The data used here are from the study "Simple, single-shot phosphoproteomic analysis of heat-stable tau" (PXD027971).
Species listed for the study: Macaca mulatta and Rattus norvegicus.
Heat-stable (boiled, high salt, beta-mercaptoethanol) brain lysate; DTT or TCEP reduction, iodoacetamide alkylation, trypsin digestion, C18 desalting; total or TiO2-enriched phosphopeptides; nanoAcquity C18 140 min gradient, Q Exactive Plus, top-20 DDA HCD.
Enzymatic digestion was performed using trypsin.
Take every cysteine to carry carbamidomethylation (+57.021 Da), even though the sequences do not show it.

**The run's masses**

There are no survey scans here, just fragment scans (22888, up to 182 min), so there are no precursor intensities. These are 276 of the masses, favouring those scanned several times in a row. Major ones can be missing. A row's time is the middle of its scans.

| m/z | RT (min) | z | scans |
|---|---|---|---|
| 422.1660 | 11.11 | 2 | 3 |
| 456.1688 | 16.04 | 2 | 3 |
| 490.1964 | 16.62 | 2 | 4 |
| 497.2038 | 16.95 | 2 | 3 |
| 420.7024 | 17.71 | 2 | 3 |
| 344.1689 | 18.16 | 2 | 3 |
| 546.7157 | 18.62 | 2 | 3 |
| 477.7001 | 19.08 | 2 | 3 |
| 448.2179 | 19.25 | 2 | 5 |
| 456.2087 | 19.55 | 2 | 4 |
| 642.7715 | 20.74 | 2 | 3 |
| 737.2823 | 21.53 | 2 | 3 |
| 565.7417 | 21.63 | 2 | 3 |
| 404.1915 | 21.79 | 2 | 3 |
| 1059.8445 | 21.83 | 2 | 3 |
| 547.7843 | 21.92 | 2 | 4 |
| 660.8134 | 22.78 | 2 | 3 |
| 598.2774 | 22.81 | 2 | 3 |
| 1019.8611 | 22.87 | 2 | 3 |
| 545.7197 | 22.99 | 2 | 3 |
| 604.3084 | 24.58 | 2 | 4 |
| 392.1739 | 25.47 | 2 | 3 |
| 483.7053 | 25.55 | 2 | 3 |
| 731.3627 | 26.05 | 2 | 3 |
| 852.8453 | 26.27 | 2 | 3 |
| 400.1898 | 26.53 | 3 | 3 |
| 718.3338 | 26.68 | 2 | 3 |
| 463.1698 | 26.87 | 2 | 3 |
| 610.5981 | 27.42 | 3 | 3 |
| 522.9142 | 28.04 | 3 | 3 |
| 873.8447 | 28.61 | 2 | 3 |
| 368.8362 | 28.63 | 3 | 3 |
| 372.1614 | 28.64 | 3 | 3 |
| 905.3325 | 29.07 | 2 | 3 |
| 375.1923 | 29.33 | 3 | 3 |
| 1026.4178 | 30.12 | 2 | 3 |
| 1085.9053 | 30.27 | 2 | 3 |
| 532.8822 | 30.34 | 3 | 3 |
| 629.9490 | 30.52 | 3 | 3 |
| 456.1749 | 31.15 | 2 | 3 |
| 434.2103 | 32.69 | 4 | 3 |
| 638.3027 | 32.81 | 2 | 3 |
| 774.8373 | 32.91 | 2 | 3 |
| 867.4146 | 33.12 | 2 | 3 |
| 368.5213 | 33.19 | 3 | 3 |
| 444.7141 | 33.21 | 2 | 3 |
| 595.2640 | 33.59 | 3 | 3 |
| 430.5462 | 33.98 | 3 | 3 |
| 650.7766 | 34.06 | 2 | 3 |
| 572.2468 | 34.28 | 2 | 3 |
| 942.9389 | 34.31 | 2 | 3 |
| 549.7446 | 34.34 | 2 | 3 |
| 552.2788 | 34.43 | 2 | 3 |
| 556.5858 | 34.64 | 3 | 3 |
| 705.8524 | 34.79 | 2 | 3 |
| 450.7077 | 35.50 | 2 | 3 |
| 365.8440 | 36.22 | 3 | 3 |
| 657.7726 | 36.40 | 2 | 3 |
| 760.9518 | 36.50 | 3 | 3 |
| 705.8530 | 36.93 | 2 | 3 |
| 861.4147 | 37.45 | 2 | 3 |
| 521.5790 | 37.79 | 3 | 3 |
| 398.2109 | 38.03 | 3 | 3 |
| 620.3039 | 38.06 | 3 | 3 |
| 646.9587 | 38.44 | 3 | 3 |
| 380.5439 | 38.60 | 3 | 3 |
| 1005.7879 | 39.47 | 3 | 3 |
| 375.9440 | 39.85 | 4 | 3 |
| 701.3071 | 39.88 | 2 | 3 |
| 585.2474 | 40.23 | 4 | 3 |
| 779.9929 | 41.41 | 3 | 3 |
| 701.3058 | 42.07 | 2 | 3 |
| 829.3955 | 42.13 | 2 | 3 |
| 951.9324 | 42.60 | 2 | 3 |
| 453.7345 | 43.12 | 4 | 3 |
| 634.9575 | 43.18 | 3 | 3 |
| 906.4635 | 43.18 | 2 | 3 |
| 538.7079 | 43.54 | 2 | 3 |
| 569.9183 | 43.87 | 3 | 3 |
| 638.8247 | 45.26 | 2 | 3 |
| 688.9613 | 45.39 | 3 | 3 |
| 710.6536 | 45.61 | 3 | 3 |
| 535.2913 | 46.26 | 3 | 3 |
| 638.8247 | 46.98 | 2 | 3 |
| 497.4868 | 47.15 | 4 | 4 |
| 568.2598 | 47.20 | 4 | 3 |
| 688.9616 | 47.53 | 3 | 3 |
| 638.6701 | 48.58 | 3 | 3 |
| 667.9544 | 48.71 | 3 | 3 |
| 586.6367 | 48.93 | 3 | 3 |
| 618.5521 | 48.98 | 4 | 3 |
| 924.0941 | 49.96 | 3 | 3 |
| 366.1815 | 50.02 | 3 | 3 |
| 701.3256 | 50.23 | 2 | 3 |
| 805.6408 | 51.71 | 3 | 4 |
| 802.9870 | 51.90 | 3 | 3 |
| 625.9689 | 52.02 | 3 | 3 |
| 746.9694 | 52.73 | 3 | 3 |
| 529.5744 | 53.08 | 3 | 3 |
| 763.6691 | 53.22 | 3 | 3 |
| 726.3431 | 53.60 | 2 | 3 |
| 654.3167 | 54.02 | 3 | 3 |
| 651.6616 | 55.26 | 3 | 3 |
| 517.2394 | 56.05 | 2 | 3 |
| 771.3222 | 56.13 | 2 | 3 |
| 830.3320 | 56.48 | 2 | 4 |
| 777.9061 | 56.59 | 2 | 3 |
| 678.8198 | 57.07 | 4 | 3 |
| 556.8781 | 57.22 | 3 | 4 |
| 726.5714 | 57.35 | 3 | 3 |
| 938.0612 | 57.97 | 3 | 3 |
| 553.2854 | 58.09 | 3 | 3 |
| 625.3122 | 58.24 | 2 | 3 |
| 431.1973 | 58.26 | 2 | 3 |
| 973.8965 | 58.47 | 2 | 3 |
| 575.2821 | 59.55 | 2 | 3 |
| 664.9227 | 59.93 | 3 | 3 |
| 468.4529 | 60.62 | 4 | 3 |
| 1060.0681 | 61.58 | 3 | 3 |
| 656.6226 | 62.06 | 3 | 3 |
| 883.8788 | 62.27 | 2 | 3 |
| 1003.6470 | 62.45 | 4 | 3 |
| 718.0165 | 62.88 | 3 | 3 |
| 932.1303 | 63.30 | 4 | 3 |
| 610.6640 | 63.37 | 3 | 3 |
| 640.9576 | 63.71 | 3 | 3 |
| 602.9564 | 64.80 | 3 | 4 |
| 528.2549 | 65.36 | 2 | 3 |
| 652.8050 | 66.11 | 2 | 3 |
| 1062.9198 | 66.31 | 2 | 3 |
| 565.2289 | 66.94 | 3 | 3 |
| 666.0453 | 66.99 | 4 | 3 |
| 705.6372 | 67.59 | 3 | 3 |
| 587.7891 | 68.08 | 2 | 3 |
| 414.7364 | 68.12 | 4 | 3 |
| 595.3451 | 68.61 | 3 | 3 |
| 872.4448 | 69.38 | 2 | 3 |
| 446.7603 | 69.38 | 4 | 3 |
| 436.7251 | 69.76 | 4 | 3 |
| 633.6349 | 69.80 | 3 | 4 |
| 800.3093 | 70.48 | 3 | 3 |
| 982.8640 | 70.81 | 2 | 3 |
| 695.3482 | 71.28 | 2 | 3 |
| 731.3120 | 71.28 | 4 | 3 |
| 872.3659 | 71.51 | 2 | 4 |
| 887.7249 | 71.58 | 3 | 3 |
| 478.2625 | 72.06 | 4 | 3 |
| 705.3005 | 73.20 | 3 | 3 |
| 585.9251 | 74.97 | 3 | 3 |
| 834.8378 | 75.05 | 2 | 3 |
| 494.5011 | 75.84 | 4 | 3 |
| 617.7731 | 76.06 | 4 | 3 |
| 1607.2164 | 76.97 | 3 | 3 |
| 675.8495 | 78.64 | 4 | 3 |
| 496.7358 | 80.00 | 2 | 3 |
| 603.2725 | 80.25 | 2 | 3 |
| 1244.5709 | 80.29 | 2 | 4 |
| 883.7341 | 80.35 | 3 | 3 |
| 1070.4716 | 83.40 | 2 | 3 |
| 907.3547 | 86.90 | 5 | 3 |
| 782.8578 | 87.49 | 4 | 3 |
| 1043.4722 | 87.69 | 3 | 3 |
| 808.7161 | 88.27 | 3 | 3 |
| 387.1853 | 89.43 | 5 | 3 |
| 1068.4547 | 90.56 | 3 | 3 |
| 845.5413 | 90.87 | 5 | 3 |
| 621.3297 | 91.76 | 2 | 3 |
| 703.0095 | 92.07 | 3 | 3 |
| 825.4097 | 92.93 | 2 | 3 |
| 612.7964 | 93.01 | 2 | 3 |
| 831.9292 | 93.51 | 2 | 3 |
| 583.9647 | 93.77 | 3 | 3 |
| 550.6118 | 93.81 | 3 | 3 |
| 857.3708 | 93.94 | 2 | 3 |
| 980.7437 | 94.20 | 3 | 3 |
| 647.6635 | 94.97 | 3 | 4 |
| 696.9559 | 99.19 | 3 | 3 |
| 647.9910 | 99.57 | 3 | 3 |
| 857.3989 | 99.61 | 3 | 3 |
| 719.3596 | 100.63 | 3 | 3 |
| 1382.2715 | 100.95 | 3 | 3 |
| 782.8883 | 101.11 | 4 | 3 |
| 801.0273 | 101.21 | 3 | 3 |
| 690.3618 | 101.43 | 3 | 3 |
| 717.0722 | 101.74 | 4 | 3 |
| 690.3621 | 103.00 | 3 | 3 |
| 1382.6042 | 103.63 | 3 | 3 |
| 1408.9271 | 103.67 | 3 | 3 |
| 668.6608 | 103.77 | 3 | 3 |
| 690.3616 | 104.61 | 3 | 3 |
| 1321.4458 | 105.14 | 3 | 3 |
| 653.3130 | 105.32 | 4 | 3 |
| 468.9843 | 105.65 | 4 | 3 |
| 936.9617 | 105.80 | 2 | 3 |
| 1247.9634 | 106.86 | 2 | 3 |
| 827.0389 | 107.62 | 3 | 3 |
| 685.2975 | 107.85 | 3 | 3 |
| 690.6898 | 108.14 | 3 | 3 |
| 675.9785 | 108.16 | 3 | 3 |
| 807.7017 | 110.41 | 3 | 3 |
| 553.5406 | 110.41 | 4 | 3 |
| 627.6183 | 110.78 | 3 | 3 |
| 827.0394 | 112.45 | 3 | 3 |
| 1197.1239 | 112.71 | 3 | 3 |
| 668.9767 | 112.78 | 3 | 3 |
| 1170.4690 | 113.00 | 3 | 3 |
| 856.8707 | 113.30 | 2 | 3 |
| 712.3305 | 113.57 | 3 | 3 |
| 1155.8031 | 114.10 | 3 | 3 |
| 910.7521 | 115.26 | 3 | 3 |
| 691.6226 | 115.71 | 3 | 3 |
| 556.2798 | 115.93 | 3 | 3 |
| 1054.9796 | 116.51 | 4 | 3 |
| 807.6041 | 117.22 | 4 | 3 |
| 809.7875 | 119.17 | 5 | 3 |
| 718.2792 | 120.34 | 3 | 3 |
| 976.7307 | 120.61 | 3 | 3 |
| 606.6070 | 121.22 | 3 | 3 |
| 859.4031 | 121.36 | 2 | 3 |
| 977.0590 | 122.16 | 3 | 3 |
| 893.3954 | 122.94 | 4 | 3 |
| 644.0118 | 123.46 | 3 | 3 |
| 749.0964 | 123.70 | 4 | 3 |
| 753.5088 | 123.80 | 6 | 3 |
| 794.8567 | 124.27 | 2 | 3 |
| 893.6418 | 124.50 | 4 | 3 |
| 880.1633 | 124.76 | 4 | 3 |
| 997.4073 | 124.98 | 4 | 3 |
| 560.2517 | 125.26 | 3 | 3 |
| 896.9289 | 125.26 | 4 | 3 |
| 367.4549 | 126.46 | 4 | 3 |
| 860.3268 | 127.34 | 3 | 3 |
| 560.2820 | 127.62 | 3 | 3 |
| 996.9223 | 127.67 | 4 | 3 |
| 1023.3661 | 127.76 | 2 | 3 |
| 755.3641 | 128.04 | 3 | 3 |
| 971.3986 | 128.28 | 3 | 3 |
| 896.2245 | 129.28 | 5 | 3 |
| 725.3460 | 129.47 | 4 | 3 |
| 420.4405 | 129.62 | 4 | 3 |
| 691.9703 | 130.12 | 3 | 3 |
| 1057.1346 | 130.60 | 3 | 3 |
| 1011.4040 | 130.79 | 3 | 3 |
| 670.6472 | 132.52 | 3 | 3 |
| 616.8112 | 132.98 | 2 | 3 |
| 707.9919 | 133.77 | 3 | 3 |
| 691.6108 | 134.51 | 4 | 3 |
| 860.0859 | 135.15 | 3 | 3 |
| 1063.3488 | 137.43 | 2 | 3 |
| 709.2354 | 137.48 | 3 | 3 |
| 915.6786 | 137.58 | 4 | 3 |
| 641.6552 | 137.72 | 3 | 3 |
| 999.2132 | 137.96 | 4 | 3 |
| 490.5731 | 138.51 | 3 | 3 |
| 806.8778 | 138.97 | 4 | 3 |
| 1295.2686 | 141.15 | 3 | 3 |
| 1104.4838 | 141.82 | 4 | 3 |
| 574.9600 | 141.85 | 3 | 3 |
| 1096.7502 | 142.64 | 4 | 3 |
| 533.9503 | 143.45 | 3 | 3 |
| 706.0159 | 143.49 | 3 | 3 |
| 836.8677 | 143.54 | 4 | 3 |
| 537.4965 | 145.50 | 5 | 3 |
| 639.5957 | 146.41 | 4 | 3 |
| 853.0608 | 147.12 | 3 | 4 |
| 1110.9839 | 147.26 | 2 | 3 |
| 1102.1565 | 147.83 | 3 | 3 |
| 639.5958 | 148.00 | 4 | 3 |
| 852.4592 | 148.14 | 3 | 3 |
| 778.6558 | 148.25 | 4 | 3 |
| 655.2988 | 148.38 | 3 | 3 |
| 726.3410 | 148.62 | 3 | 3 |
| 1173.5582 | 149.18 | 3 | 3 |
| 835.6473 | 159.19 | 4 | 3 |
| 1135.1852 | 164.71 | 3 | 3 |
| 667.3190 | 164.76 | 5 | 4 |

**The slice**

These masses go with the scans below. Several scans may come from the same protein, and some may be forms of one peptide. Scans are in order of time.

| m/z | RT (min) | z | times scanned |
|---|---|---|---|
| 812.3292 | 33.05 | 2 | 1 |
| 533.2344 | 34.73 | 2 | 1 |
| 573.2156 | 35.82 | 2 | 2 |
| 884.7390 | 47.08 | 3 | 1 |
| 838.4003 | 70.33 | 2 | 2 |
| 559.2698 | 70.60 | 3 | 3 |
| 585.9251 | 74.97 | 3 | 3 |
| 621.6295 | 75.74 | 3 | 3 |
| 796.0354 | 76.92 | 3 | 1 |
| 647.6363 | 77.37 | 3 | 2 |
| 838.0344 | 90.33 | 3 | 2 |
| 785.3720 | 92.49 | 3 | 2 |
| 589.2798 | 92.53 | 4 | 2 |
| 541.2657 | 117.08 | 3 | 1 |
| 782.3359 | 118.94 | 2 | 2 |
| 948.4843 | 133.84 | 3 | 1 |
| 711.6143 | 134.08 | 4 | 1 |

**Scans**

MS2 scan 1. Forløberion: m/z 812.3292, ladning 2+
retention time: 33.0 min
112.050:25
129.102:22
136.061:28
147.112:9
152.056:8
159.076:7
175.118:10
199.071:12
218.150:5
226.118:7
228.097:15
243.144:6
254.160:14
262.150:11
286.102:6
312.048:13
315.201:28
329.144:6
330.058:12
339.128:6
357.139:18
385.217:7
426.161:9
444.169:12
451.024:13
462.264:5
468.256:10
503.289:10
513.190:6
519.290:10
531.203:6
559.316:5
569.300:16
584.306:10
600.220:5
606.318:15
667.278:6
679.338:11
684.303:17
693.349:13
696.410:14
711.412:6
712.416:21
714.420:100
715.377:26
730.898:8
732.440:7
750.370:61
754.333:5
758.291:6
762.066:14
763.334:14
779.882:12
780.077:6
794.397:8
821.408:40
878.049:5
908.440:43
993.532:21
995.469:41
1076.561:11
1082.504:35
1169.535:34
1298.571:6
Labelled peaks: 175.118 y1+ +R | 262.150 y2+ +S | 462.264 y4+ +SL | 519.290 y5+ +G | 606.318 y6+ +S | 693.349 y7+ +S | 750.370 y8+ +G | 821.408 y9+ +A | 908.440 y10+ +S | 995.469 y11+ +S | 1082.504 y12+ +S | 1169.535 y13+ +S | 1298.571 y14+ +E | 159.076 b2+ +TG | 684.303 y15-H3PO4++ | 228.097 b3-H3PO4+ | 357.139 b4-H3PO4+ | 444.169 b5-H3PO4+ | 531.203 b6-H3PO4+ | 763.334 p-H3PO4++
First choice: TGS[Phospho]ESSSSAGSSGSLSR
Certainty: near certain
From: cAMP regulated phosphoprotein 21 (Arpp21, A0A0G2JVX9, Rattus norvegicus)

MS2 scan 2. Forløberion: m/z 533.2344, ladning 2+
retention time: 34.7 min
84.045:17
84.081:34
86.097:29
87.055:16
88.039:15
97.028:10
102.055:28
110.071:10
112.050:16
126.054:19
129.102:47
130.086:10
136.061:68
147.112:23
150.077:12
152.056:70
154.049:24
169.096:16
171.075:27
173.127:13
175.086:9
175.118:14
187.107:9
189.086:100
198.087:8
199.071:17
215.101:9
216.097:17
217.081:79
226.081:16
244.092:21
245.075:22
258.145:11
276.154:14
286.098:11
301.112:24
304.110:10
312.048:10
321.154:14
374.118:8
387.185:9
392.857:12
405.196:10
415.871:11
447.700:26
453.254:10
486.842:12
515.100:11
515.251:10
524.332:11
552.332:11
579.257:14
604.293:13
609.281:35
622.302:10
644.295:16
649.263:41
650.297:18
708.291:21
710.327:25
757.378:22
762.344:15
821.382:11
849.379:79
Labelled peaks: 147.112 y1+ +K | 276.154 y2+ +E | 405.196 y3+ +E | 649.263 y5+ +DE | 762.344 y6+ +L | 849.379 y7+ +S | 217.081 b2+ +SE | 304.110 b3+ +S | 129.102 y1-H2O+ | 130.086 y1-NH3+ | 258.145 y2-H2O+ | 387.185 y3-H2O+ | 199.071 b2-H2O+ | 286.098 b3-H2O+ | 189.086 a2+ | 374.118 DEE internal | 84.045 imm. E-H2O | 84.081 imm. K-NH3 | 86.097 imm. L/I | 88.039 imm. D | 102.055 imm. E
First choice: SESLDEEEK
Certainty: near certain
From: cAMP regulated phosphoprotein 21 (Arpp21, A0A0G2JVX9, Rattus norvegicus)

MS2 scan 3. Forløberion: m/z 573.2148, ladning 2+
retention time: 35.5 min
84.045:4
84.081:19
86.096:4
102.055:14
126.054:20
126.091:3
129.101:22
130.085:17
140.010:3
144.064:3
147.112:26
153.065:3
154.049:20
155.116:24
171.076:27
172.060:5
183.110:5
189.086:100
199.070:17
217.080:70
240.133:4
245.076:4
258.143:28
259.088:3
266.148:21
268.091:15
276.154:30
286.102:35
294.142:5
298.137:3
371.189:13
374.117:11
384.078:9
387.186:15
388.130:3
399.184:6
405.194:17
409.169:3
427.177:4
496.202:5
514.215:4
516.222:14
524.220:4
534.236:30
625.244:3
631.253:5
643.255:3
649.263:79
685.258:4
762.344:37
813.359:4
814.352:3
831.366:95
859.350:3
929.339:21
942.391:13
Against scan 2, this peptide measures about 79.96 Da heavier. Recurring here: scan 2's b2+, y1+, y2+, y3+, y5+ and y6+. Moved by the same mass: that scan's b3+ to 384.078, y7+ to 929.339.
Labelled peaks: 147.112 y1+ +K | 276.154 y2+ +E | 405.194 y3+ +E | 534.236 y4+ +E | 649.263 y5+ +D | 762.344 y6+ +L | 929.339 y7+ +S[Phospho] | 217.080 b2+ +SE | 384.078 b3+ +S[Phospho] | 129.101 y1-H2O+ | 130.085 y1-NH3+ | 258.143 y2-H2O+ | 387.186 y3-H2O+ | 516.222 y4-H2O+ | 631.253 y5-H2O+ | 831.366 y7-H3PO4+ | 199.070 b2-H2O+ | 286.102 b3-H3PO4+ | 399.184 b4-H3PO4+ | 514.215 b5-H3PO4+ | 643.255 b6-H3PO4+ | 189.086 a2+ | 524.220 p-H3PO4++ | 245.076 DE internal | 259.088 EE internal | 374.117 DEE internal | 388.130 EEE internal | 84.045 imm. E-H2O | 84.081 imm. K-NH3 | 86.096 imm. L/I | 102.055 imm. E
First choice: SES[Phospho]LDEEEK
Certainty: near certain
From: cAMP regulated phosphoprotein 21 (Arpp21, A0A0G2JVX9, Rattus norvegicus)

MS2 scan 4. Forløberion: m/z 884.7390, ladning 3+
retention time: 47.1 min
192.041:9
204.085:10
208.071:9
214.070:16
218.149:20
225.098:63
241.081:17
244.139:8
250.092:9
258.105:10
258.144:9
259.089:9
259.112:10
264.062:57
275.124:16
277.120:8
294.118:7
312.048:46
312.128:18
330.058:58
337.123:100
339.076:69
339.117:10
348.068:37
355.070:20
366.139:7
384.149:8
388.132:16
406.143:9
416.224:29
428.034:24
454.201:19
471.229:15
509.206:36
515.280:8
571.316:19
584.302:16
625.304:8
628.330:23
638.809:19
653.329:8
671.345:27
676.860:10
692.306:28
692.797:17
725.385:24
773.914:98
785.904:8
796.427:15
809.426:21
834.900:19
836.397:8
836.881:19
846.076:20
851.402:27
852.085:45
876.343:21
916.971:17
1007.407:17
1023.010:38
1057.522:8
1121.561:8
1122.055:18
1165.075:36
Labelled peaks: 628.330 y11++ | 676.860 y12++ +P | 725.385 y13++ +P | 773.914 y14++ +P | 809.426 y15++ +A | 916.971 y17++ +NT | 1023.010 y19++ +PD | 225.098 b2+ +SH | 312.128 b3+ +S | 244.139 y2-H2O+ | 1057.522 y20-H3PO4++ | 1121.561 y22-H3PO4++ | 1165.075 y23-H3PO4++ | 294.118 b3-H2O+ | 509.206 b6-H3PO4+ | 1007.407 b11-H3PO4+ | 1122.055 y22-H3PO4++ 13C
First choice: SHSGAS[Phospho]PDNTAPPPPPPRPQPSHSR isolated at M+1
Certainty: very likely
From: RALBP1 associated Eps domain containing 1 (Reps1, A0ABK0LDV5, Rattus norvegicus)

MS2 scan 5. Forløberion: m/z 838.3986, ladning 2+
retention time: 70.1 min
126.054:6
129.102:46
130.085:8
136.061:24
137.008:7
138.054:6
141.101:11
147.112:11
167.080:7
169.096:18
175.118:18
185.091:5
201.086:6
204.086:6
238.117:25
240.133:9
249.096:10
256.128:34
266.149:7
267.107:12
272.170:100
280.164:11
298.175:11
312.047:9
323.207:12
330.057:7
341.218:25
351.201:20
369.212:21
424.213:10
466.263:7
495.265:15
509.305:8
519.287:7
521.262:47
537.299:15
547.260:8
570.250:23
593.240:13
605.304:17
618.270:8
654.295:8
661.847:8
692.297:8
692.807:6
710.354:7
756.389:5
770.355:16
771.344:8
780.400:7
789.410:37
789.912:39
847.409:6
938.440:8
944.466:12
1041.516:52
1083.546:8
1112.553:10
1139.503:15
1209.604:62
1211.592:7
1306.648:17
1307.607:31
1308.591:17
Labelled peaks: 175.118 y1+ +R | 272.170 y2+ +P | 593.240 y5+ +PGS[Phospho] | 570.250 y11++ | 654.295 y13++ +PA | 169.096 b2+ +AP | 256.128 b3+ +S | 369.212 b4+ +L | 466.263 b5+ +P | 537.299 b6+ +A | 1083.546 b12+ | 495.265 y5-H3PO4+ | 710.354 y8-H3PO4+ | 847.409 y9-H3PO4+ | 424.213 y9-H3PO4++ | 944.466 y10-H3PO4+ | 1041.516 y11-H3PO4+ | 521.262 y11-H3PO4++ | 1112.553 y12-H3PO4+ | 1209.604 y13-H3PO4+ | 605.304 y13-H3PO4++ | 661.847 y14-H3PO4++ | 238.117 b3-H2O+ | 351.201 b4-H2O+ | 519.287 b6-H2O+ | 1306.648 b15-H3PO4+ | 141.101 a2+ | 341.218 a4+ | 509.305 a6+ | 789.410 p-H3PO4++ | 167.080 PS-H2O internal | 185.091 PS internal | 266.149 PAP internal | 280.164 PSL-H2O internal | 298.175 PSL internal | 547.260 PPHSGA internal | 789.912 p-H3PO4++ 13C
First choice: APSLPAPPHSGAPGS[Phospho]PR
Certainty: near certain
From: Ankyrin repeat domain-containing protein 34A (Ankrd34a, Q5BJT1, Rattus norvegicus)

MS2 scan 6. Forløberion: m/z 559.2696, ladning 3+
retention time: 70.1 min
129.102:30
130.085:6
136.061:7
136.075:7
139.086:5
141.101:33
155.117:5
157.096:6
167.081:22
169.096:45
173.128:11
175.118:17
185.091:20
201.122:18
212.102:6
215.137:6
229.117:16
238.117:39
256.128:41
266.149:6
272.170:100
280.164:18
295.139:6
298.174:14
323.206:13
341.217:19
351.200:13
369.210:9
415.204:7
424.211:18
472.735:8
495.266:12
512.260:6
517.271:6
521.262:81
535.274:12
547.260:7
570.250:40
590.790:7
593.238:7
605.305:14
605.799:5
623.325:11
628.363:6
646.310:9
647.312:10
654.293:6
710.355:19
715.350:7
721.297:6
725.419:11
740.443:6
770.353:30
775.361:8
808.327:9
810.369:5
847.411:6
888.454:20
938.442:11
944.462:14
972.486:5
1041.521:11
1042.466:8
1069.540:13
The same neutral mass as scan 5, in a different charge state and at about the same time. Shared peaks include that scan's b2+, b3+, b4+, y1+, y2+, y5+, y11++ and y13++.
Labelled peaks: 175.118 y1+ +R | 272.170 y2+ +P | 593.238 y5+ +PGS[Phospho] | 721.297 y7+ +GA | 808.327 y8+ +S | 570.250 y11++ +PPH | 654.293 y13++ +PA | 169.096 b2+ +AP | 256.128 b3+ +S | 369.210 b4+ +L | 495.266 y5-H3PO4+ | 623.325 y7-H3PO4+ | 710.355 y8-H3PO4+ | 847.411 y9-H3PO4+ | 424.211 y9-H3PO4++ | 944.462 y10-H3PO4+ | 472.735 y10-H3PO4++ | 1041.521 y11-H3PO4+ | 521.262 y11-H3PO4++ | 605.305 y13-H3PO4++ | 238.117 b3-H2O+ | 351.200 b4-H2O+ | 141.101 a2+ | 341.217 a4+ | 157.096 PS-CO internal | 167.081 PS-H2O internal | 173.128 SL-CO internal | 185.091 PS internal | 201.122 SL internal | 266.149 PAP internal | 280.164 PSL-H2O internal | 298.174 PSL internal | 547.260 PPHSGA internal
First choice: APSLPAPPHSGAPGS[Phospho]PR
Certainty: near certain
From: Ankyrin repeat domain-containing protein 34A (Ankrd34a, Q5BJT1, Rattus norvegicus)

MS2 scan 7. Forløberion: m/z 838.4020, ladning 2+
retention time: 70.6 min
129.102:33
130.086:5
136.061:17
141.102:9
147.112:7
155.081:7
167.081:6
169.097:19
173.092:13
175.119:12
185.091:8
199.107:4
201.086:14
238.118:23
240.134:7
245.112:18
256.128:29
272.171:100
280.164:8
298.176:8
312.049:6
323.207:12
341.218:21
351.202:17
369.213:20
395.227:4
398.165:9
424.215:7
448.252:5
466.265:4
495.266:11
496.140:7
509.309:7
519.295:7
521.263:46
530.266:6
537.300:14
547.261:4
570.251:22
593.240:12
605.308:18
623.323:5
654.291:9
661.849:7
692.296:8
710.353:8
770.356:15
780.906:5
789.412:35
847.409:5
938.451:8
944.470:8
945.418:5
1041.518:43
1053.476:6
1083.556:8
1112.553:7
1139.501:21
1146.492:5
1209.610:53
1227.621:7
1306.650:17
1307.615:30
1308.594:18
Same neutral mass as scan 6, in a different charge state. Shared peaks include that scan's b2+, b3+, b4+, y1+, y2+, y5+, y11++ and y13++.
Labelled peaks: 175.119 y1+ +R | 272.171 y2+ +P | 593.240 y5+ +PGS[Phospho] | 1139.501 y11+ | 570.251 y11++ | 654.291 y13++ +PA | 169.097 b2+ +AP | 256.128 b3+ +S | 369.213 b4+ +L | 466.265 b5+ +P | 537.300 b6+ +A | 1083.556 b12+ | 495.266 y5-H3PO4+ | 623.323 y7-H3PO4+ | 710.353 y8-H3PO4+ | 847.409 y9-H3PO4+ | 424.215 y9-H3PO4++ | 944.470 y10-H3PO4+ | 1041.518 y11-H3PO4+ | 521.263 y11-H3PO4++ | 1112.553 y12-H3PO4+ | 1209.610 y13-H3PO4+ | 605.308 y13-H3PO4++ | 661.849 y14-H3PO4++ | 238.118 b3-H2O+ | 351.202 b4-H2O+ | 448.252 b5-H2O+ | 519.295 b6-H2O+ | 1306.650 b15-H3PO4+ | 141.102 a2+ | 341.218 a4+ | 509.309 a6+ | 789.412 p-H3PO4++ | 155.081 PG internal | 167.081 PS-H2O internal | 185.091 PS internal | 280.164 PSL-H2O internal | 298.176 PSL internal | 395.227 PSLP internal | 547.261 PPHSGA internal
First choice: APSLPAPPHSGAPGS[Phospho]PR
Certainty: near certain
From: Ankyrin repeat domain-containing protein 34A (Ankrd34a, Q5BJT1, Rattus norvegicus)

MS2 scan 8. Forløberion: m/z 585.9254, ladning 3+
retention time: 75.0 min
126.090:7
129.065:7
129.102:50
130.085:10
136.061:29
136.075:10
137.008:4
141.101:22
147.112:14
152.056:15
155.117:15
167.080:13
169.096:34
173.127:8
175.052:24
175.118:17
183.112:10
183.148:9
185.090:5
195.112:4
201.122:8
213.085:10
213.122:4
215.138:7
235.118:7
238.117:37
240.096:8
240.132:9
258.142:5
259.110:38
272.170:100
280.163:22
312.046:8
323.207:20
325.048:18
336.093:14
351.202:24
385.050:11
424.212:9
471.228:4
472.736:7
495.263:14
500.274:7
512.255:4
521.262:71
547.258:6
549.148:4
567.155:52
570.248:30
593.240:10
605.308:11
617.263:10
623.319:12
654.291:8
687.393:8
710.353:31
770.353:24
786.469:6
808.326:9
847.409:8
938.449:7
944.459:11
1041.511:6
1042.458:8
Relative to scan 7, this peptide measures about 79.96 Da heavier. Recurring here: scan 7's b2+, y1+, y2+, y5+, y11++ and y13++. Shifted by that mass: scan 7's b3+ to 336.093, b6+ to 617.263.
Labelled peaks: 175.118 y1+ +R | 272.170 y2+ +P | 593.240 y5+ +PGS[Phospho] | 808.326 y8+ +SGA | 570.248 y11++ +PPH | 654.291 y13++ +PA | 169.096 b2+ +AP | 336.093 b3+ +S[Phospho] | 617.263 b6+ +LPA | 495.263 y5-H3PO4+ | 623.319 y7-H3PO4+ | 710.353 y8-H3PO4+ | 847.409 y9-H3PO4+ | 424.212 y9-H3PO4++ | 944.459 y10-H3PO4+ | 472.736 y10-H3PO4++ | 1041.511 y11-H3PO4+ | 521.262 y11-H3PO4++ | 605.308 y13-H3PO4++ | 238.117 b3-H3PO4+ | 351.202 b4-H3PO4+ | 141.101 a2+ | 129.065 GA internal | 195.112 PP internal | 235.118 PH internal | 547.258 PPHSGA internal
First choice: APS[Phospho]LPAPPHSGAPGS[Phospho]PR
Certainty: near certain
From: Ankyrin repeat domain-containing protein 34A (Ankrd34a, Q5BJT1, Rattus norvegicus)

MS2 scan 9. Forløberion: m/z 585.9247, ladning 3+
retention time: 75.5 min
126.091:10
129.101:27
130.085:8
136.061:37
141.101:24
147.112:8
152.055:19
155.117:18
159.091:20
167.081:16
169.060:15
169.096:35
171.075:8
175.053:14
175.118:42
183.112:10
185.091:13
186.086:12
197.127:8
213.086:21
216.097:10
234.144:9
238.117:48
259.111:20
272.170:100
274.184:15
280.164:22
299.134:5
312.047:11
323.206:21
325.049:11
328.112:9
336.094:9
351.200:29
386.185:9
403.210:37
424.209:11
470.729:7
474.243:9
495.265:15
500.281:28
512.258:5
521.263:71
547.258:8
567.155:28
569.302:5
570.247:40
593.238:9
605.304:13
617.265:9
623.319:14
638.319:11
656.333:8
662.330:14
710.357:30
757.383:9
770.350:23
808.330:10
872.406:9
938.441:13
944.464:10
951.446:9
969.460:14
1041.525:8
The same precursor as scan 8. Recurring here: that scan's b2+, b3+, b6+, y1+, y2+, y5+, y8+ and y11++.
Labelled peaks: 175.118 y1+ +R | 272.170 y2+ +P | 593.238 y5+ +PGS[Phospho] | 808.330 y8+ +SGA | 570.247 y11++ +PPH | 169.096 b2+ +AP | 336.094 b3+ +S[Phospho] | 617.265 b6+ +LPA | 495.265 y5-H3PO4+ | 623.319 y7-H3PO4+ | 710.357 y8-H3PO4+ | 424.209 y9-H3PO4++ | 944.464 y10-H3PO4+ | 1041.525 y11-H3PO4+ | 521.263 y11-H3PO4++ | 605.304 y13-H3PO4++ | 238.117 b3-H3PO4+ | 351.200 b4-H3PO4+ | 141.101 a2+ | 216.097 SGA internal | 547.258 PPHSGA internal
First choice: APS[Phospho]LPAPPHSGAPGS[Phospho]PR
Certainty: near certain
From: Ankyrin repeat domain-containing protein 34A (Ankrd34a, Q5BJT1, Rattus norvegicus)

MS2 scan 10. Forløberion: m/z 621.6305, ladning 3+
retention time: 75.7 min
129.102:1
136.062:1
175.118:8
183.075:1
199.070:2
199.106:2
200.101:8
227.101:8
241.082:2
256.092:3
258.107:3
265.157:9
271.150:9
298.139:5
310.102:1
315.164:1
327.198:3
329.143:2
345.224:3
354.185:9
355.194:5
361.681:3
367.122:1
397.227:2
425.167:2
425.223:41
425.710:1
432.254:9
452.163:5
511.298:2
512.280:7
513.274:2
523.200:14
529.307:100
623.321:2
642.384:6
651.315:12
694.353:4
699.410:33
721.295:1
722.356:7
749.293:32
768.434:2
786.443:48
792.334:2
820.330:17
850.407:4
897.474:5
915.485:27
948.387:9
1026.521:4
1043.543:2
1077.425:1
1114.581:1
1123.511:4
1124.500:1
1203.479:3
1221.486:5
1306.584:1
Labelled peaks: 175.118 y1+ +R | 345.224 y3+ +GL | 432.254 y4+ +S | 529.307 y5+ +P | 265.157 y5++ | 642.384 y6+ +L | 699.410 y7+ +G | 786.443 y8+ +S | 915.485 y9+ +E | 1043.543 y10+ +Q | 1114.581 y11+ +A | 271.150 b2+ +RN | 452.163 b3+ +T[Phospho] | 523.200 b4+ +A | 749.293 b6+ +PE | 820.330 b7+ +A | 948.387 b8+ +Q | 1077.425 b9+ +E | 1221.486 b11+ +SG | 511.298 y5-H2O+ | 512.280 y5-NH3+ | 768.434 y8-H2O+ | 897.474 y9-H2O+ | 1026.521 y10-NH3+ | 513.274 y10-H2O++ | 354.185 b3-H3PO4+ | 425.223 b4-H3PO4+ | 651.315 b6-H3PO4+ | 722.356 b7-H3PO4+ | 361.681 b7-H3PO4++ | 850.407 b8-H3PO4+ | 425.710 b8-H3PO4++ | 1123.511 b11-H3PO4+ | 1203.479 b11-H2O+ | 721.295 a6+ | 792.334 a7+ | 199.106 PE-CO internal | 200.101 AQ internal | 227.101 PE internal | 258.107 QE internal | 298.139 APE internal | 329.143 EAQ internal | 355.194 SGLP internal
First choice: RNT[Phospho]APEAQESGLPSGLR
Certainty: near certain
From: Ankyrin repeat domain-containing protein 34A (Ankrd34a, Q5BJT1, Rattus norvegicus)

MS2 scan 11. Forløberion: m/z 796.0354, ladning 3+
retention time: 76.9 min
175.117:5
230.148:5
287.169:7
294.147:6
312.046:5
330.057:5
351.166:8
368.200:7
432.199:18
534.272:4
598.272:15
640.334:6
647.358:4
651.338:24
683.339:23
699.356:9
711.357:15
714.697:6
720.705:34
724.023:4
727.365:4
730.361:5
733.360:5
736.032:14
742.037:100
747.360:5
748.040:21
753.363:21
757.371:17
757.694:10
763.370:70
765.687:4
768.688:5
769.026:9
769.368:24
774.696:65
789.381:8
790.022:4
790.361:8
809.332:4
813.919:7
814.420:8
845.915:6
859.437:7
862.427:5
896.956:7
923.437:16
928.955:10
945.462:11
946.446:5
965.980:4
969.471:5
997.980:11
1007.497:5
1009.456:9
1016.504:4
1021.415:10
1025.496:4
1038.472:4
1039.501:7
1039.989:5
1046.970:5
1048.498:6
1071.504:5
Labelled peaks: 294.147 y2+ +M[Oxidation]K | 351.166 y3+ +G | 1009.456 y10+ | 683.339 y13++ +LSR | 789.381 y15++ +PD | 845.915 y16++ +L | 432.199 b3+ +M[Oxidation]QR | 809.332 b6+ +PS[Phospho]L | 1021.415 b8+ +PD | 1046.970 b19++ | 230.148 y2-CH4SO+ | 287.169 y3-CH4SO+ | 945.462 y10-CH4SO+ | 651.338 y13-CH4SO++ | 813.919 y16-CH4SO++ | 928.955 y18-H3PO4++ | 368.200 b3-CH4SO+ | 598.272 b5-H3PO4+ | 711.357 b6-H3PO4+ | 923.437 b8-H3PO4+ | 640.334 b11-H3PO4++ | 969.471 b18-H3PO4++ | 997.980 b19-H3PO4++ | 1038.472 b19-NH3++ | 1071.504 b20-H3PO4++ | 763.370 p-H3PO4+++ | 774.696 p-CH4SO+++ | 790.022 p-H2O+++ | 790.361 p-NH3+++ | 814.420 y16-CH4SO++ 13C
First choice: M[Oxidation]QRPS[Phospho]LPDLSRPNTTSGTGM[Oxidation]K
Certainty: very likely
From: WAS/WASL interacting protein family, member 2 (Wipf2, D3ZUD3, Rattus norvegicus)

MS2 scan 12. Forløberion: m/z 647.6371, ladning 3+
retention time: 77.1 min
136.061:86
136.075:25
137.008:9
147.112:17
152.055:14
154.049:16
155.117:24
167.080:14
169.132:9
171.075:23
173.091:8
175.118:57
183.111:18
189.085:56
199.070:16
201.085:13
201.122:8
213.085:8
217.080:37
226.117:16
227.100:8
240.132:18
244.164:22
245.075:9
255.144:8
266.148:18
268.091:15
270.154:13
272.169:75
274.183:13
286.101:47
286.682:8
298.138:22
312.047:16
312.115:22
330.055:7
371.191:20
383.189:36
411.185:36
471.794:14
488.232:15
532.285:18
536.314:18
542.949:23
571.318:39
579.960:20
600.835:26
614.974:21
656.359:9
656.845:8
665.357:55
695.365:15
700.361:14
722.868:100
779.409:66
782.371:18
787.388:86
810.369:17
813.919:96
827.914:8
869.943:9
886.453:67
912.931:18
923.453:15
Labelled peaks: 175.118 y1+ +R | 286.682 y4++ +LQR | 471.794 y7++ +KLE | 536.314 y8++ +E | 600.835 y9++ +E | 665.357 y10++ +E | 722.868 y11++ +D | 779.409 y12++ +L | 217.080 b2+ +SE | 656.845 y10-NH3++ | 813.919 y13-H3PO4++ | 199.070 b2-H2O+ | 286.101 b3-H3PO4+ | 189.085 a2+ | 614.974 p-H3PO4+++ | 371.191 ELQ internal
First choice: SES[Phospho]LDEEEKLELQRR
Certainty: near certain
From: cAMP regulated phosphoprotein 21 (Arpp21, A0A0G2JVX9, Rattus norvegicus)

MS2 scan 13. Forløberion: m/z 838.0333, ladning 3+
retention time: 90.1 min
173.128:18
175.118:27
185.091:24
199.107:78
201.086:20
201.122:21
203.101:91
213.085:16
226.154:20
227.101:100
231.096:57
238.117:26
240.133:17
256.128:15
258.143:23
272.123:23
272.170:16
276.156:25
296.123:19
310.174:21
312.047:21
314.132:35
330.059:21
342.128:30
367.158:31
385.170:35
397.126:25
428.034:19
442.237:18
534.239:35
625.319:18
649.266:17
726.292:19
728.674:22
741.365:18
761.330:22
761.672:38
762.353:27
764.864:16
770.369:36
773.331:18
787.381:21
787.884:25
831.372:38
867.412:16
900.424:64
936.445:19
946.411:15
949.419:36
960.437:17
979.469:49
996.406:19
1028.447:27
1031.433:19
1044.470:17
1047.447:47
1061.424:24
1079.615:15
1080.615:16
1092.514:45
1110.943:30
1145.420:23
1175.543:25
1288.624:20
Compared with scan 3, this peptide measures about 1366.66 Da heavier. Shared peaks include that scan's y2+, y4+, y5+ and y6+.
Labelled peaks: 276.156 y2+ +EK | 203.101 y3++ +E | 534.239 y4+ +E | 649.266 y5+ +D | 762.353 y6+ +L | 1145.420 y9+ +SES[Phospho] | 949.419 y16++ | 1028.447 y18++ +SA | 761.330 y20+++ +PE | 231.096 b2+ +TE | 258.143 y2-H2O+ | 831.372 y7-H3PO4+ | 1047.447 y9-H3PO4+ | 1175.543 y10-H3PO4+ | 1288.624 y11-H3PO4+ | 787.381 y14-H3PO4++ | 900.424 y16-H3PO4++ | 979.469 y18-H3PO4++ | 1092.514 y20-H3PO4++ | 213.085 b2-H2O+ | 238.117 SAP-H2O internal | 256.128 SAP internal | 296.123 PES-H2O internal | 314.132 PES internal | 342.128 PEN[Deamidated] internal | 385.170 PESA internal | 625.319 PEN[Deamidated]GIL internal | 787.884 y14-H3PO4++ 13C
First choice: TEPESAPEN[Deamidated]GILKSES[Phospho]LDEEEK
Certainty: very likely
From: cAMP regulated phosphoprotein 21 (Arpp21, A0A0G2JVX9, Rattus norvegicus)

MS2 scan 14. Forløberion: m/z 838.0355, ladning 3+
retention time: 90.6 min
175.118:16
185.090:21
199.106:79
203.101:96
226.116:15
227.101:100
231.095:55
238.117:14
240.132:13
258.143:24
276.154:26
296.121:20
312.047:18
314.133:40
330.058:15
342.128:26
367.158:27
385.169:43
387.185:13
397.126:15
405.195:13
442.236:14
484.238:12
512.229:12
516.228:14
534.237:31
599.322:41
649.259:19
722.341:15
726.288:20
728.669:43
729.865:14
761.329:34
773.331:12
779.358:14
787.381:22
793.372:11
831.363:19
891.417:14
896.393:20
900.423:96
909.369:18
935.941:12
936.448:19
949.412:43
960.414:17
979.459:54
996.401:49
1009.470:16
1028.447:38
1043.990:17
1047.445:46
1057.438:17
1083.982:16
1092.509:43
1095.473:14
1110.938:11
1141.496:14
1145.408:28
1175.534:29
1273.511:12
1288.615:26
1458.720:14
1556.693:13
The same precursor as scan 13. The peaks in common include that scan's y2+, y3++, y4+, y5+, y9+, y16++, y18++ and y20+++.
Labelled peaks: 276.154 y2+ +EK | 405.195 y3+ +E | 203.101 y3++ | 534.237 y4+ +E | 649.259 y5+ +D | 1145.408 y9+ | 1273.511 y10+ +K | 1556.693 y13+ +GIL | 949.412 y16++ +PEN[Deamidated] | 1028.447 y18++ +SA | 1141.496 y20++ +PE | 761.329 y20+++ | 231.095 b2+ +TE | 258.143 y2-H2O+ | 387.185 y3-H2O+ | 516.228 y4-H2O+ | 831.363 y7-H3PO4+ | 960.414 y8-H3PO4+ | 1047.445 y9-H3PO4+ | 1175.534 y10-H3PO4+ | 1288.615 y11-H3PO4+ | 1458.720 y13-H3PO4+ | 729.865 y13-H3PO4++ | 787.381 y14-H3PO4++ | 900.423 y16-H3PO4++ | 935.941 y17-H3PO4++ | 979.459 y18-H3PO4++ | 1092.509 y20-H3PO4++ | 199.106 EP-CO internal | 227.101 EP internal | 296.121 PES-H2O internal | 314.133 PES internal | 342.128 PEN[Deamidated] internal | 385.169 PESA internal | 512.229 PEN[Deamidated]GI internal | 936.448 y17-H3PO4++ 13C
First choice: TEPESAPEN[Deamidated]GILKSES[Phospho]LDEEEK
Certainty: very likely
From: cAMP regulated phosphoprotein 21 (Arpp21, A0A0G2JVX9, Rattus norvegicus)

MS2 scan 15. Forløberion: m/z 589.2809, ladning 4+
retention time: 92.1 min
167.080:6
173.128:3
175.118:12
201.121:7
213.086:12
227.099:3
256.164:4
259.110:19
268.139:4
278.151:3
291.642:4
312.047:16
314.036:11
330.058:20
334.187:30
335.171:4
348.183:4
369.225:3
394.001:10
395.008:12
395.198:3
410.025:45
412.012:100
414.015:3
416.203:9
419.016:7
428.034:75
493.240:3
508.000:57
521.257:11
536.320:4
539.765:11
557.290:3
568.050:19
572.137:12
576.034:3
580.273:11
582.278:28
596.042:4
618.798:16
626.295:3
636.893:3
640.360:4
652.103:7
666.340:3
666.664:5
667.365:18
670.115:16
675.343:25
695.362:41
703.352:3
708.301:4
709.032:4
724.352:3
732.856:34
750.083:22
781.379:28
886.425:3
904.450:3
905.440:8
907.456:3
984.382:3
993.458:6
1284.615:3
Labelled peaks: 278.151 y2+ +MK | 335.171 y3+ +G | 493.240 y5+ +GT | 580.273 y6+ +S | 993.458 y10+ | 618.798 y12++ +SR | 675.343 y13++ +L | 732.856 y14++ +D | 781.379 y15++ +P | 521.257 y15+++ | 416.203 b3+ +MQR | 666.340 y13-H2O++ | 724.352 y14-NH3++ | 582.278 b5-H3PO4+ | 291.642 b5-H3PO4++ | 695.362 b6-H3PO4+ | 348.183 b6-H3PO4++
First choice: MQRPS[Phospho]LPDLSRPNTTSGTGMK
Certainty: near certain
From: WAS/WASL interacting protein family, member 2 (Wipf2, D3ZUD3, Rattus norvegicus)

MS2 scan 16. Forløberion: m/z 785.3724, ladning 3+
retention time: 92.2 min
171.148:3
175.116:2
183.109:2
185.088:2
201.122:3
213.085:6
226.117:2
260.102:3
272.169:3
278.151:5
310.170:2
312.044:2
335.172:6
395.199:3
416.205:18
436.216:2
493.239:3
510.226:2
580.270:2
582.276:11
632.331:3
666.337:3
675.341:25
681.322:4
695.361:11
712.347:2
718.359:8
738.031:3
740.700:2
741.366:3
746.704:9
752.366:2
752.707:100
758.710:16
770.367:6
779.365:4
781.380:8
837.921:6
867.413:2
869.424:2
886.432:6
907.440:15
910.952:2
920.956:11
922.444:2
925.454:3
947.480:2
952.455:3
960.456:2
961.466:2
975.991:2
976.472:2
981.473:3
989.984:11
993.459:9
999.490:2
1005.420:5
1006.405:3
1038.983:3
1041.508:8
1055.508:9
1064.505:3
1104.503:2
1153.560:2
The same neutral mass as scan 15, at another charge and at about the same time. Recurring here: scan 15's b3+, y2+, y3+, y5+, y6+, y10+, y13++ and y15++.
Labelled peaks: 278.151 y2+ +MK | 335.172 y3+ +G | 436.216 y4+ +T | 493.239 y5+ +G | 580.270 y6+ +S | 681.322 y7+ +T | 993.459 y10+ +PNT | 675.341 y13++ +LSR | 781.380 y15++ +PD | 837.921 y16++ +L | 260.102 b2+ +MQ | 416.205 b3+ +R | 1005.420 b8+ | 1038.983 b19++ | 1104.503 b20++ +M | 666.337 y13-H2O++ | 920.956 y18-H3PO4++ | 582.276 b5-H3PO4+ | 695.361 b6-H3PO4+ | 907.440 b8-H3PO4+ | 632.331 b11-H3PO4++ | 910.952 b17-H3PO4++ | 961.466 b18-H3PO4++ | 989.984 b19-H3PO4++ | 1055.508 b20-H3PO4++ | 752.707 p-H3PO4+++ | 779.365 p-H2O+++ | 183.109 LS-H2O internal | 201.122 LS internal | 213.085 PD internal
First choice: MQRPS[Phospho]LPDLSRPNTTSGTGMK
Certainty: near certain
From: WAS/WASL interacting protein family, member 2 (Wipf2, D3ZUD3, Rattus norvegicus)

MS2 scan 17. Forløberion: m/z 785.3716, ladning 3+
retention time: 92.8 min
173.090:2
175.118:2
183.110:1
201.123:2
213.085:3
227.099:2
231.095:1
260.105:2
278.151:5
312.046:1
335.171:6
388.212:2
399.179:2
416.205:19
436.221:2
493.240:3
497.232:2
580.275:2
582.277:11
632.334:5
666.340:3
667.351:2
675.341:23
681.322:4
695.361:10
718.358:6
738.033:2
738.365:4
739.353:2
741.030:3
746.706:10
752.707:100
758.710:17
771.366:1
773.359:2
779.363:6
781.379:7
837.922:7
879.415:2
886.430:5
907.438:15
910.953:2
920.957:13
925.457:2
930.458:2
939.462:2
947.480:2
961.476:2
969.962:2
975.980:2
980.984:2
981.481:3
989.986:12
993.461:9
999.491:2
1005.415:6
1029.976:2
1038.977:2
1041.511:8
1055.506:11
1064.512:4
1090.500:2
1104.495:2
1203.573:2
Same neutral mass as scan 15, at another charge. Shared peaks include scan 15's b3+, y2+, y3+, y5+, y6+, y10+, y13++ and y15++.
Labelled peaks: 278.151 y2+ +MK | 335.171 y3+ +G | 436.221 y4+ +T | 493.240 y5+ +G | 580.275 y6+ +S | 681.322 y7+ +T | 993.461 y10+ +PNT | 497.232 y10++ | 675.341 y13++ +LSR | 781.379 y15++ +PD | 837.922 y16++ +L | 260.105 b2+ +MQ | 416.205 b3+ +R | 1005.415 b8+ | 1038.977 b19++ | 1104.495 b20++ +M | 666.340 y13-H2O++ | 920.957 y18-H3PO4++ | 399.179 b3-NH3+ | 582.277 b5-H3PO4+ | 695.361 b6-H3PO4+ | 907.438 b8-H3PO4+ | 632.334 b11-H3PO4++ | 910.953 b17-H3PO4++ | 961.476 b18-H3PO4++ | 989.986 b19-H3PO4++ | 1029.976 b19-H2O++ | 1055.506 b20-H3PO4++ | 388.212 a3+ | 752.707 p-H3PO4+++ | 779.363 p-H2O+++ | 183.110 LS-H2O internal | 201.123 LS internal | 213.085 PD internal
First choice: MQRPS[Phospho]LPDLSRPNTTSGTGMK
Certainty: near certain
From: WAS/WASL interacting protein family, member 2 (Wipf2, D3ZUD3, Rattus norvegicus)

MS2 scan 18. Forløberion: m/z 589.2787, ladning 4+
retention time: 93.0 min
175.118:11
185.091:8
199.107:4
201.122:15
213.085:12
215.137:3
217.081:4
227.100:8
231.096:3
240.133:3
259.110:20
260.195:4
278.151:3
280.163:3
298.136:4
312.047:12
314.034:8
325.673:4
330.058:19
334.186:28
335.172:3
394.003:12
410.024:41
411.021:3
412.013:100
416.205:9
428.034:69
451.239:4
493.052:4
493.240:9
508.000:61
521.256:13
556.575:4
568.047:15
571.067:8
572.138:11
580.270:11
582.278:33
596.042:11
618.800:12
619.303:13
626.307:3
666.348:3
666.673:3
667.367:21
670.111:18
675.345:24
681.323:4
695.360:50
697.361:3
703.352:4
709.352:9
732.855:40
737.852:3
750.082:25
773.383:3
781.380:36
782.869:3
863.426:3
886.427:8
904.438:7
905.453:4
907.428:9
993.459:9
Same neutral mass as scan 17, in a different charge state and at about the same time. The peaks in common include scan 17's y2+, y3+, y5+, y6+, y7+, y10+, y13++ and y15++.
Labelled peaks: 278.151 y2+ +MK | 335.172 y3+ +G | 493.240 y5+ +GT | 580.270 y6+ +S | 681.323 y7+ +T | 993.459 y10+ +PNT | 618.800 y12++ +SR | 675.345 y13++ +L | 732.855 y14++ +D | 781.380 y15++ +P | 521.256 y15+++ | 416.205 b3+ +MQR | 582.278 b5-H3PO4+ | 695.360 b6-H3PO4+ | 666.348 PDLSRP internal | 619.303 y12++ 13C
First choice: MQRPS[Phospho]LPDLSRPNTTSGTGMK
Certainty: near certain
From: WAS/WASL interacting protein family, member 2 (Wipf2, D3ZUD3, Rattus norvegicus)

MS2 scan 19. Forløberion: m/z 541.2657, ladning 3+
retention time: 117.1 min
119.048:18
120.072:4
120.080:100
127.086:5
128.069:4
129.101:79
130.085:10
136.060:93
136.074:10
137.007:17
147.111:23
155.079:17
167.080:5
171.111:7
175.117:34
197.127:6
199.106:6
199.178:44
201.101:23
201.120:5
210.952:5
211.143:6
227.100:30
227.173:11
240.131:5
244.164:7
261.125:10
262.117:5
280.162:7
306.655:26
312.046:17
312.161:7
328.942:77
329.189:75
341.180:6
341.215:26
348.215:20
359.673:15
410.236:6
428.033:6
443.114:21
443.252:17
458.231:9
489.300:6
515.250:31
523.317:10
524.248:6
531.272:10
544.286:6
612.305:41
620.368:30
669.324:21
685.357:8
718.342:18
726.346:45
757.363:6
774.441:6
Labelled peaks: 175.117 y1+ +R | 329.189 y3+ +PG | 458.231 y4+ +E | 515.250 y5+ +G | 612.305 y6+ +P | 306.655 y6++ | 669.324 y7+ +G | 726.346 y8+ +G | 227.173 b2+ +LL | 341.215 b4+ +GG | 312.161 y3-NH3+ | 685.357 b7-H3PO4+ | 199.178 a2+ | 127.086 GP-CO internal | 155.079 GP internal | 171.111 LG internal | 199.106 EP-CO internal | 227.100 EP internal | 262.117 GGF internal | 120.080 imm. F
First choice: LLGGFQS[Phospho]LGGPGEPGR
Certainty: near certain
From: Ankyrin repeat domain-containing protein 34A (Ankrd34a, Q5BJT1, Rattus norvegicus)

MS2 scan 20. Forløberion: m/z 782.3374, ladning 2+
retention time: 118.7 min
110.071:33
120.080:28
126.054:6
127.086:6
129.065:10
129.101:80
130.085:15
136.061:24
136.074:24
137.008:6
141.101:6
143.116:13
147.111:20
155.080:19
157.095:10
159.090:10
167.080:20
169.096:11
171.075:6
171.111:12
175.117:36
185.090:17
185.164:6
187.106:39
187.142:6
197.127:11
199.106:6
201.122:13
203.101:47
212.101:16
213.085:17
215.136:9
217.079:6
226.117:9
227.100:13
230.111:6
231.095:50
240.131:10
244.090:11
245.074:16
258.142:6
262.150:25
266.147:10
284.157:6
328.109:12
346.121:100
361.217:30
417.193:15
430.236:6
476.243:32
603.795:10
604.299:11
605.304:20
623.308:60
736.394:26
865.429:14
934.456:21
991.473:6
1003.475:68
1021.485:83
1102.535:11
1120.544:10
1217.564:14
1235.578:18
Labelled peaks: 175.117 y1+ +R | 262.150 y2+ +S | 361.217 y3+ +V | 476.243 y4+ +D | 623.308 y5+ +F | 736.394 y6+ +I | 865.429 y7+ +E | 231.095 b2+ +TE | 346.121 b3+ +D | 605.304 y5-H2O+ | 934.456 y8-H3PO4+ | 1021.485 y9-H3PO4+ | 1120.544 y10-H3PO4+ | 1235.578 y11-H3PO4+ | 213.085 b2-H2O+ | 328.109 b3-H2O+ | 203.101 a2+ | 169.096 VS-H2O internal | 187.106 VS internal | 217.079 ED-CO internal | 245.074 ED internal | 120.080 imm. F
First choice: TEDVSS[Phospho]EIFDVSR
Certainty: very likely
From: TSC22 domain family member 2 (TSC22D2, A0A5F7ZQI2, Macaca mulatta)

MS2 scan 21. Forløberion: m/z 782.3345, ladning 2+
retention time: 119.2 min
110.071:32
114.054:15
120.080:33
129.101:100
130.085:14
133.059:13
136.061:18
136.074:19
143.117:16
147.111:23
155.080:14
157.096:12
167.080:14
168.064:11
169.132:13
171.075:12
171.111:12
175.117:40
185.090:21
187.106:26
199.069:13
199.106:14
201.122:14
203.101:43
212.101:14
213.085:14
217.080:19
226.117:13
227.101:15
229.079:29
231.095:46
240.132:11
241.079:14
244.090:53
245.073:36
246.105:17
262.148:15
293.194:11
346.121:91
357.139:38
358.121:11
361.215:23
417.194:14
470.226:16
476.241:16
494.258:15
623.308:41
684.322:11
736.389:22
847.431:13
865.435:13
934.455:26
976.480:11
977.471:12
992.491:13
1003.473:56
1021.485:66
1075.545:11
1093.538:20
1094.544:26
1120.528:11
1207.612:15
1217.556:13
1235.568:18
The same precursor as scan 20. Shared peaks include that scan's b3+, y1+, y2+, y3+, y4+, y5+, y6+ and y7+.
Labelled peaks: 175.117 y1+ +R | 262.148 y2+ +S | 361.215 y3+ +V | 476.241 y4+ +D | 623.308 y5+ +F | 736.389 y6+ +I | 865.435 y7+ +E | 231.095 b2+ +TE | 346.121 b3+ +D | 934.455 y8-H3PO4+ | 1021.485 y9-H3PO4+ | 1235.568 y11-H3PO4+ | 213.085 b2-H2O+ | 203.101 a2+ | 120.080 imm. F
First choice: TEDVSS[Phospho]EIFDVSR
Certainty: very likely
Could also be: TEDVS[Phospho]SEIFDVSR (long shot)
Same sequence; the site is what is uncertain.
From: TSC22 domain family member 2 (TSC22D2, A0A5F7ZQI2, Macaca mulatta)

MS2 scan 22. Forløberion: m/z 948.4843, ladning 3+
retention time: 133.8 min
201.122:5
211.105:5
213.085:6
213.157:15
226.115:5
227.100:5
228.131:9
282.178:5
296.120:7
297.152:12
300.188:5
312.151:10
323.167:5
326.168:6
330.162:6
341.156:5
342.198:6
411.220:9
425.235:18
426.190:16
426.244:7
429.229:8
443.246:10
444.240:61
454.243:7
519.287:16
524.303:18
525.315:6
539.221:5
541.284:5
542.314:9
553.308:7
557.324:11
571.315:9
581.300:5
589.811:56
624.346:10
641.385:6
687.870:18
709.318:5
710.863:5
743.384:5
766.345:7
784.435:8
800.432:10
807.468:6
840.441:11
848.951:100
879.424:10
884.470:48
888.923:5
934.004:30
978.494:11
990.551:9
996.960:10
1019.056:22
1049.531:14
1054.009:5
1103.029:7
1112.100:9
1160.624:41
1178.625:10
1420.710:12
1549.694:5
Labelled peaks: 571.315 y5+ | 784.435 y7+ +GR | 541.284 y10++ +PAE | 1178.625 y11+ +P | 589.811 y11++ | 687.870 y13++ +PV | 800.432 y15++ +PQ | 848.951 y16++ +P | 884.470 y17++ +A | 934.004 y18++ +V | 990.551 y19++ +L | 1019.056 y20++ +G | 1112.100 y21++ +W | 1160.624 y22++ +P | 228.131 b2+ +LN | 553.308 y5-H2O+ | 581.300 y11-NH3++ | 743.384 y14-NH3++ | 840.441 y16-NH3++ | 211.105 b2-NH3+ | 297.152 b3-H3PO4+ | 426.190 b4-H3PO4+ | 709.318 b6-H3PO4+ | 766.345 b7-H3PO4+ | 879.424 b8-H3PO4+ | 978.494 b9-H3PO4+ | 1049.531 b10-H3PO4+ | 1549.694 b14-NH3+ | 213.157 LV internal | 226.115 PQ internal | 227.100 EP internal | 323.167 PPQ internal | 341.156 PWG internal | 454.243 PWGL internal | 519.287 PPQPV internal | 624.346 PWGLVA internal
First choice: LNS[Phospho]EPWGLVAPPQPVPPAEGRPGLER
Certainty: near certain
From: Ankyrin repeat domain-containing protein 34A (Ankrd34a, Q5BJT1, Rattus norvegicus)

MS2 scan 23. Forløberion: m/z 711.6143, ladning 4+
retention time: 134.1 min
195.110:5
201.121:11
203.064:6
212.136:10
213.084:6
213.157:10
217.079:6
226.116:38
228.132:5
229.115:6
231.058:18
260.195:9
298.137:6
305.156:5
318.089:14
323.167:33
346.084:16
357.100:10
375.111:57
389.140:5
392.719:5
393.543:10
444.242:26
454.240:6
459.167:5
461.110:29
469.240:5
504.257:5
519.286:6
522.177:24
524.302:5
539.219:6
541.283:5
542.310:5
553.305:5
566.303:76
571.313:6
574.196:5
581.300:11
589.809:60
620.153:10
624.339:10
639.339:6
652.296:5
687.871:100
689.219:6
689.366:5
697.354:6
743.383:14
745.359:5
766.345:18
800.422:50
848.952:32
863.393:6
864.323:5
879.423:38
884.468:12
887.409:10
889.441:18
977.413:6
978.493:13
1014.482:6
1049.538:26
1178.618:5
Same neutral mass as scan 22, at another charge and at about the same time. Recurring here: scan 22's y5+, y10++, y11+, y11++, y13++, y15++, y16++ and y17++.
Labelled peaks: 571.313 y5+ | 392.719 y7++ +GR | 541.283 y10++ +PAE | 1178.618 y11+ +P | 589.809 y11++ | 393.543 y11+++ | 639.339 y12++ +V | 687.871 y13++ +P | 800.422 y15++ +PQ | 848.952 y16++ +P | 566.303 y16+++ | 884.468 y17++ +A | 228.132 b2+ +LN | 864.323 b7+ | 977.413 b8+ +L | 553.305 y5-H2O+ | 581.300 y11-NH3++ | 743.383 y14-NH3++ | 766.345 b7-H3PO4+ | 879.423 b8-H3PO4+ | 978.493 b9-H3PO4+ | 1049.538 b10-H3PO4+ | 195.110 PP internal | 213.157 LV internal | 226.116 PQ internal | 298.137 PAE internal | 323.167 PPQ internal | 454.240 PWGL internal | 519.286 PPQPV internal | 624.339 PWGLVA internal
First choice: LNS[Phospho]EPWGLVAPPQPVPPAEGRPGLER
Certainty: very likely
From: Ankyrin repeat domain-containing protein 34A (Ankrd34a, Q5BJT1, Rattus norvegicus)

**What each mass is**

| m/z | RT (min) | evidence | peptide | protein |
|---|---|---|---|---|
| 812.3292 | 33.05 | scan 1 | TGS[Phospho]ESSSSAGSSGSLSR | Arpp21 |
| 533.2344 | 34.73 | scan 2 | SESLDEEEK | Arpp21 |
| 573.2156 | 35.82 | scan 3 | SES[Phospho]LDEEEK | Arpp21 |
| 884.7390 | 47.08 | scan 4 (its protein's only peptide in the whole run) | SHSGAS[Phospho]PDNTAPPPPPPRPQPSHSR isolated at M+1 | Reps1 (rests on one peptide) |
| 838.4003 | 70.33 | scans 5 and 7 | APSLPAPPHSGAPGS[Phospho]PR | Ankrd34a |
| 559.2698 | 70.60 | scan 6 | APSLPAPPHSGAPGS[Phospho]PR | Ankrd34a |
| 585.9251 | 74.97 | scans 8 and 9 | APS[Phospho]LPAPPHSGAPGS[Phospho]PR | Ankrd34a |
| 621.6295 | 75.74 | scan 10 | RNT[Phospho]APEAQESGLPSGLR | Ankrd34a |
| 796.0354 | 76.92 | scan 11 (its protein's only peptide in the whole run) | M[Oxidation]QRPS[Phospho]LPDLSRPNTTSGTGM[Oxidation]K | Wipf2 (rests on one peptide) |
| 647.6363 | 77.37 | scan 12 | SES[Phospho]LDEEEKLELQRR | Arpp21 |
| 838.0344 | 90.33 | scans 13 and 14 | TEPESAPEN[Deamidated]GILKSES[Phospho]LDEEEK | Arpp21 |
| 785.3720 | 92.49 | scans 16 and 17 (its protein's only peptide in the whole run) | MQRPS[Phospho]LPDLSRPNTTSGTGMK | Wipf2 (rests on one peptide) |
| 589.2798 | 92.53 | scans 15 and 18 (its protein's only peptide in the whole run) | MQRPS[Phospho]LPDLSRPNTTSGTGMK | Wipf2 (rests on one peptide) |
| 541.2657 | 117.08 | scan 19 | LLGGFQS[Phospho]LGGPGEPGR | Ankrd34a |
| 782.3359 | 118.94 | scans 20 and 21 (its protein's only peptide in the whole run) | TEDVSS[Phospho]EIFDVSR (site uncertain) | TSC22D2 (rests on one peptide) |
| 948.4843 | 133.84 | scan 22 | LNS[Phospho]EPWGLVAPPQPVPPAEGRPGLER | Ankrd34a |
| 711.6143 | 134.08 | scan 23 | LNS[Phospho]EPWGLVAPPQPVPPAEGRPGLER | Ankrd34a |

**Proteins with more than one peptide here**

- Scans 1, 2, 3, 12, 13 and 14: 4 peptides of cAMP regulated phosphoprotein 21 (Arpp21, A0A0G2JVX9, Rattus norvegicus). These scans cover residues 17-44 and 407-423 of its 844 residues.
- Scans 5, 6, 7, 8, 9, 10, 19, 22 and 23: 4 peptides of Ankyrin repeat domain-containing protein 34A (Ankrd34a, Q5BJT1, Rattus norvegicus). These scans cover residues 244-269, 313-329, 446-462 and 480-495 of its 495 residues.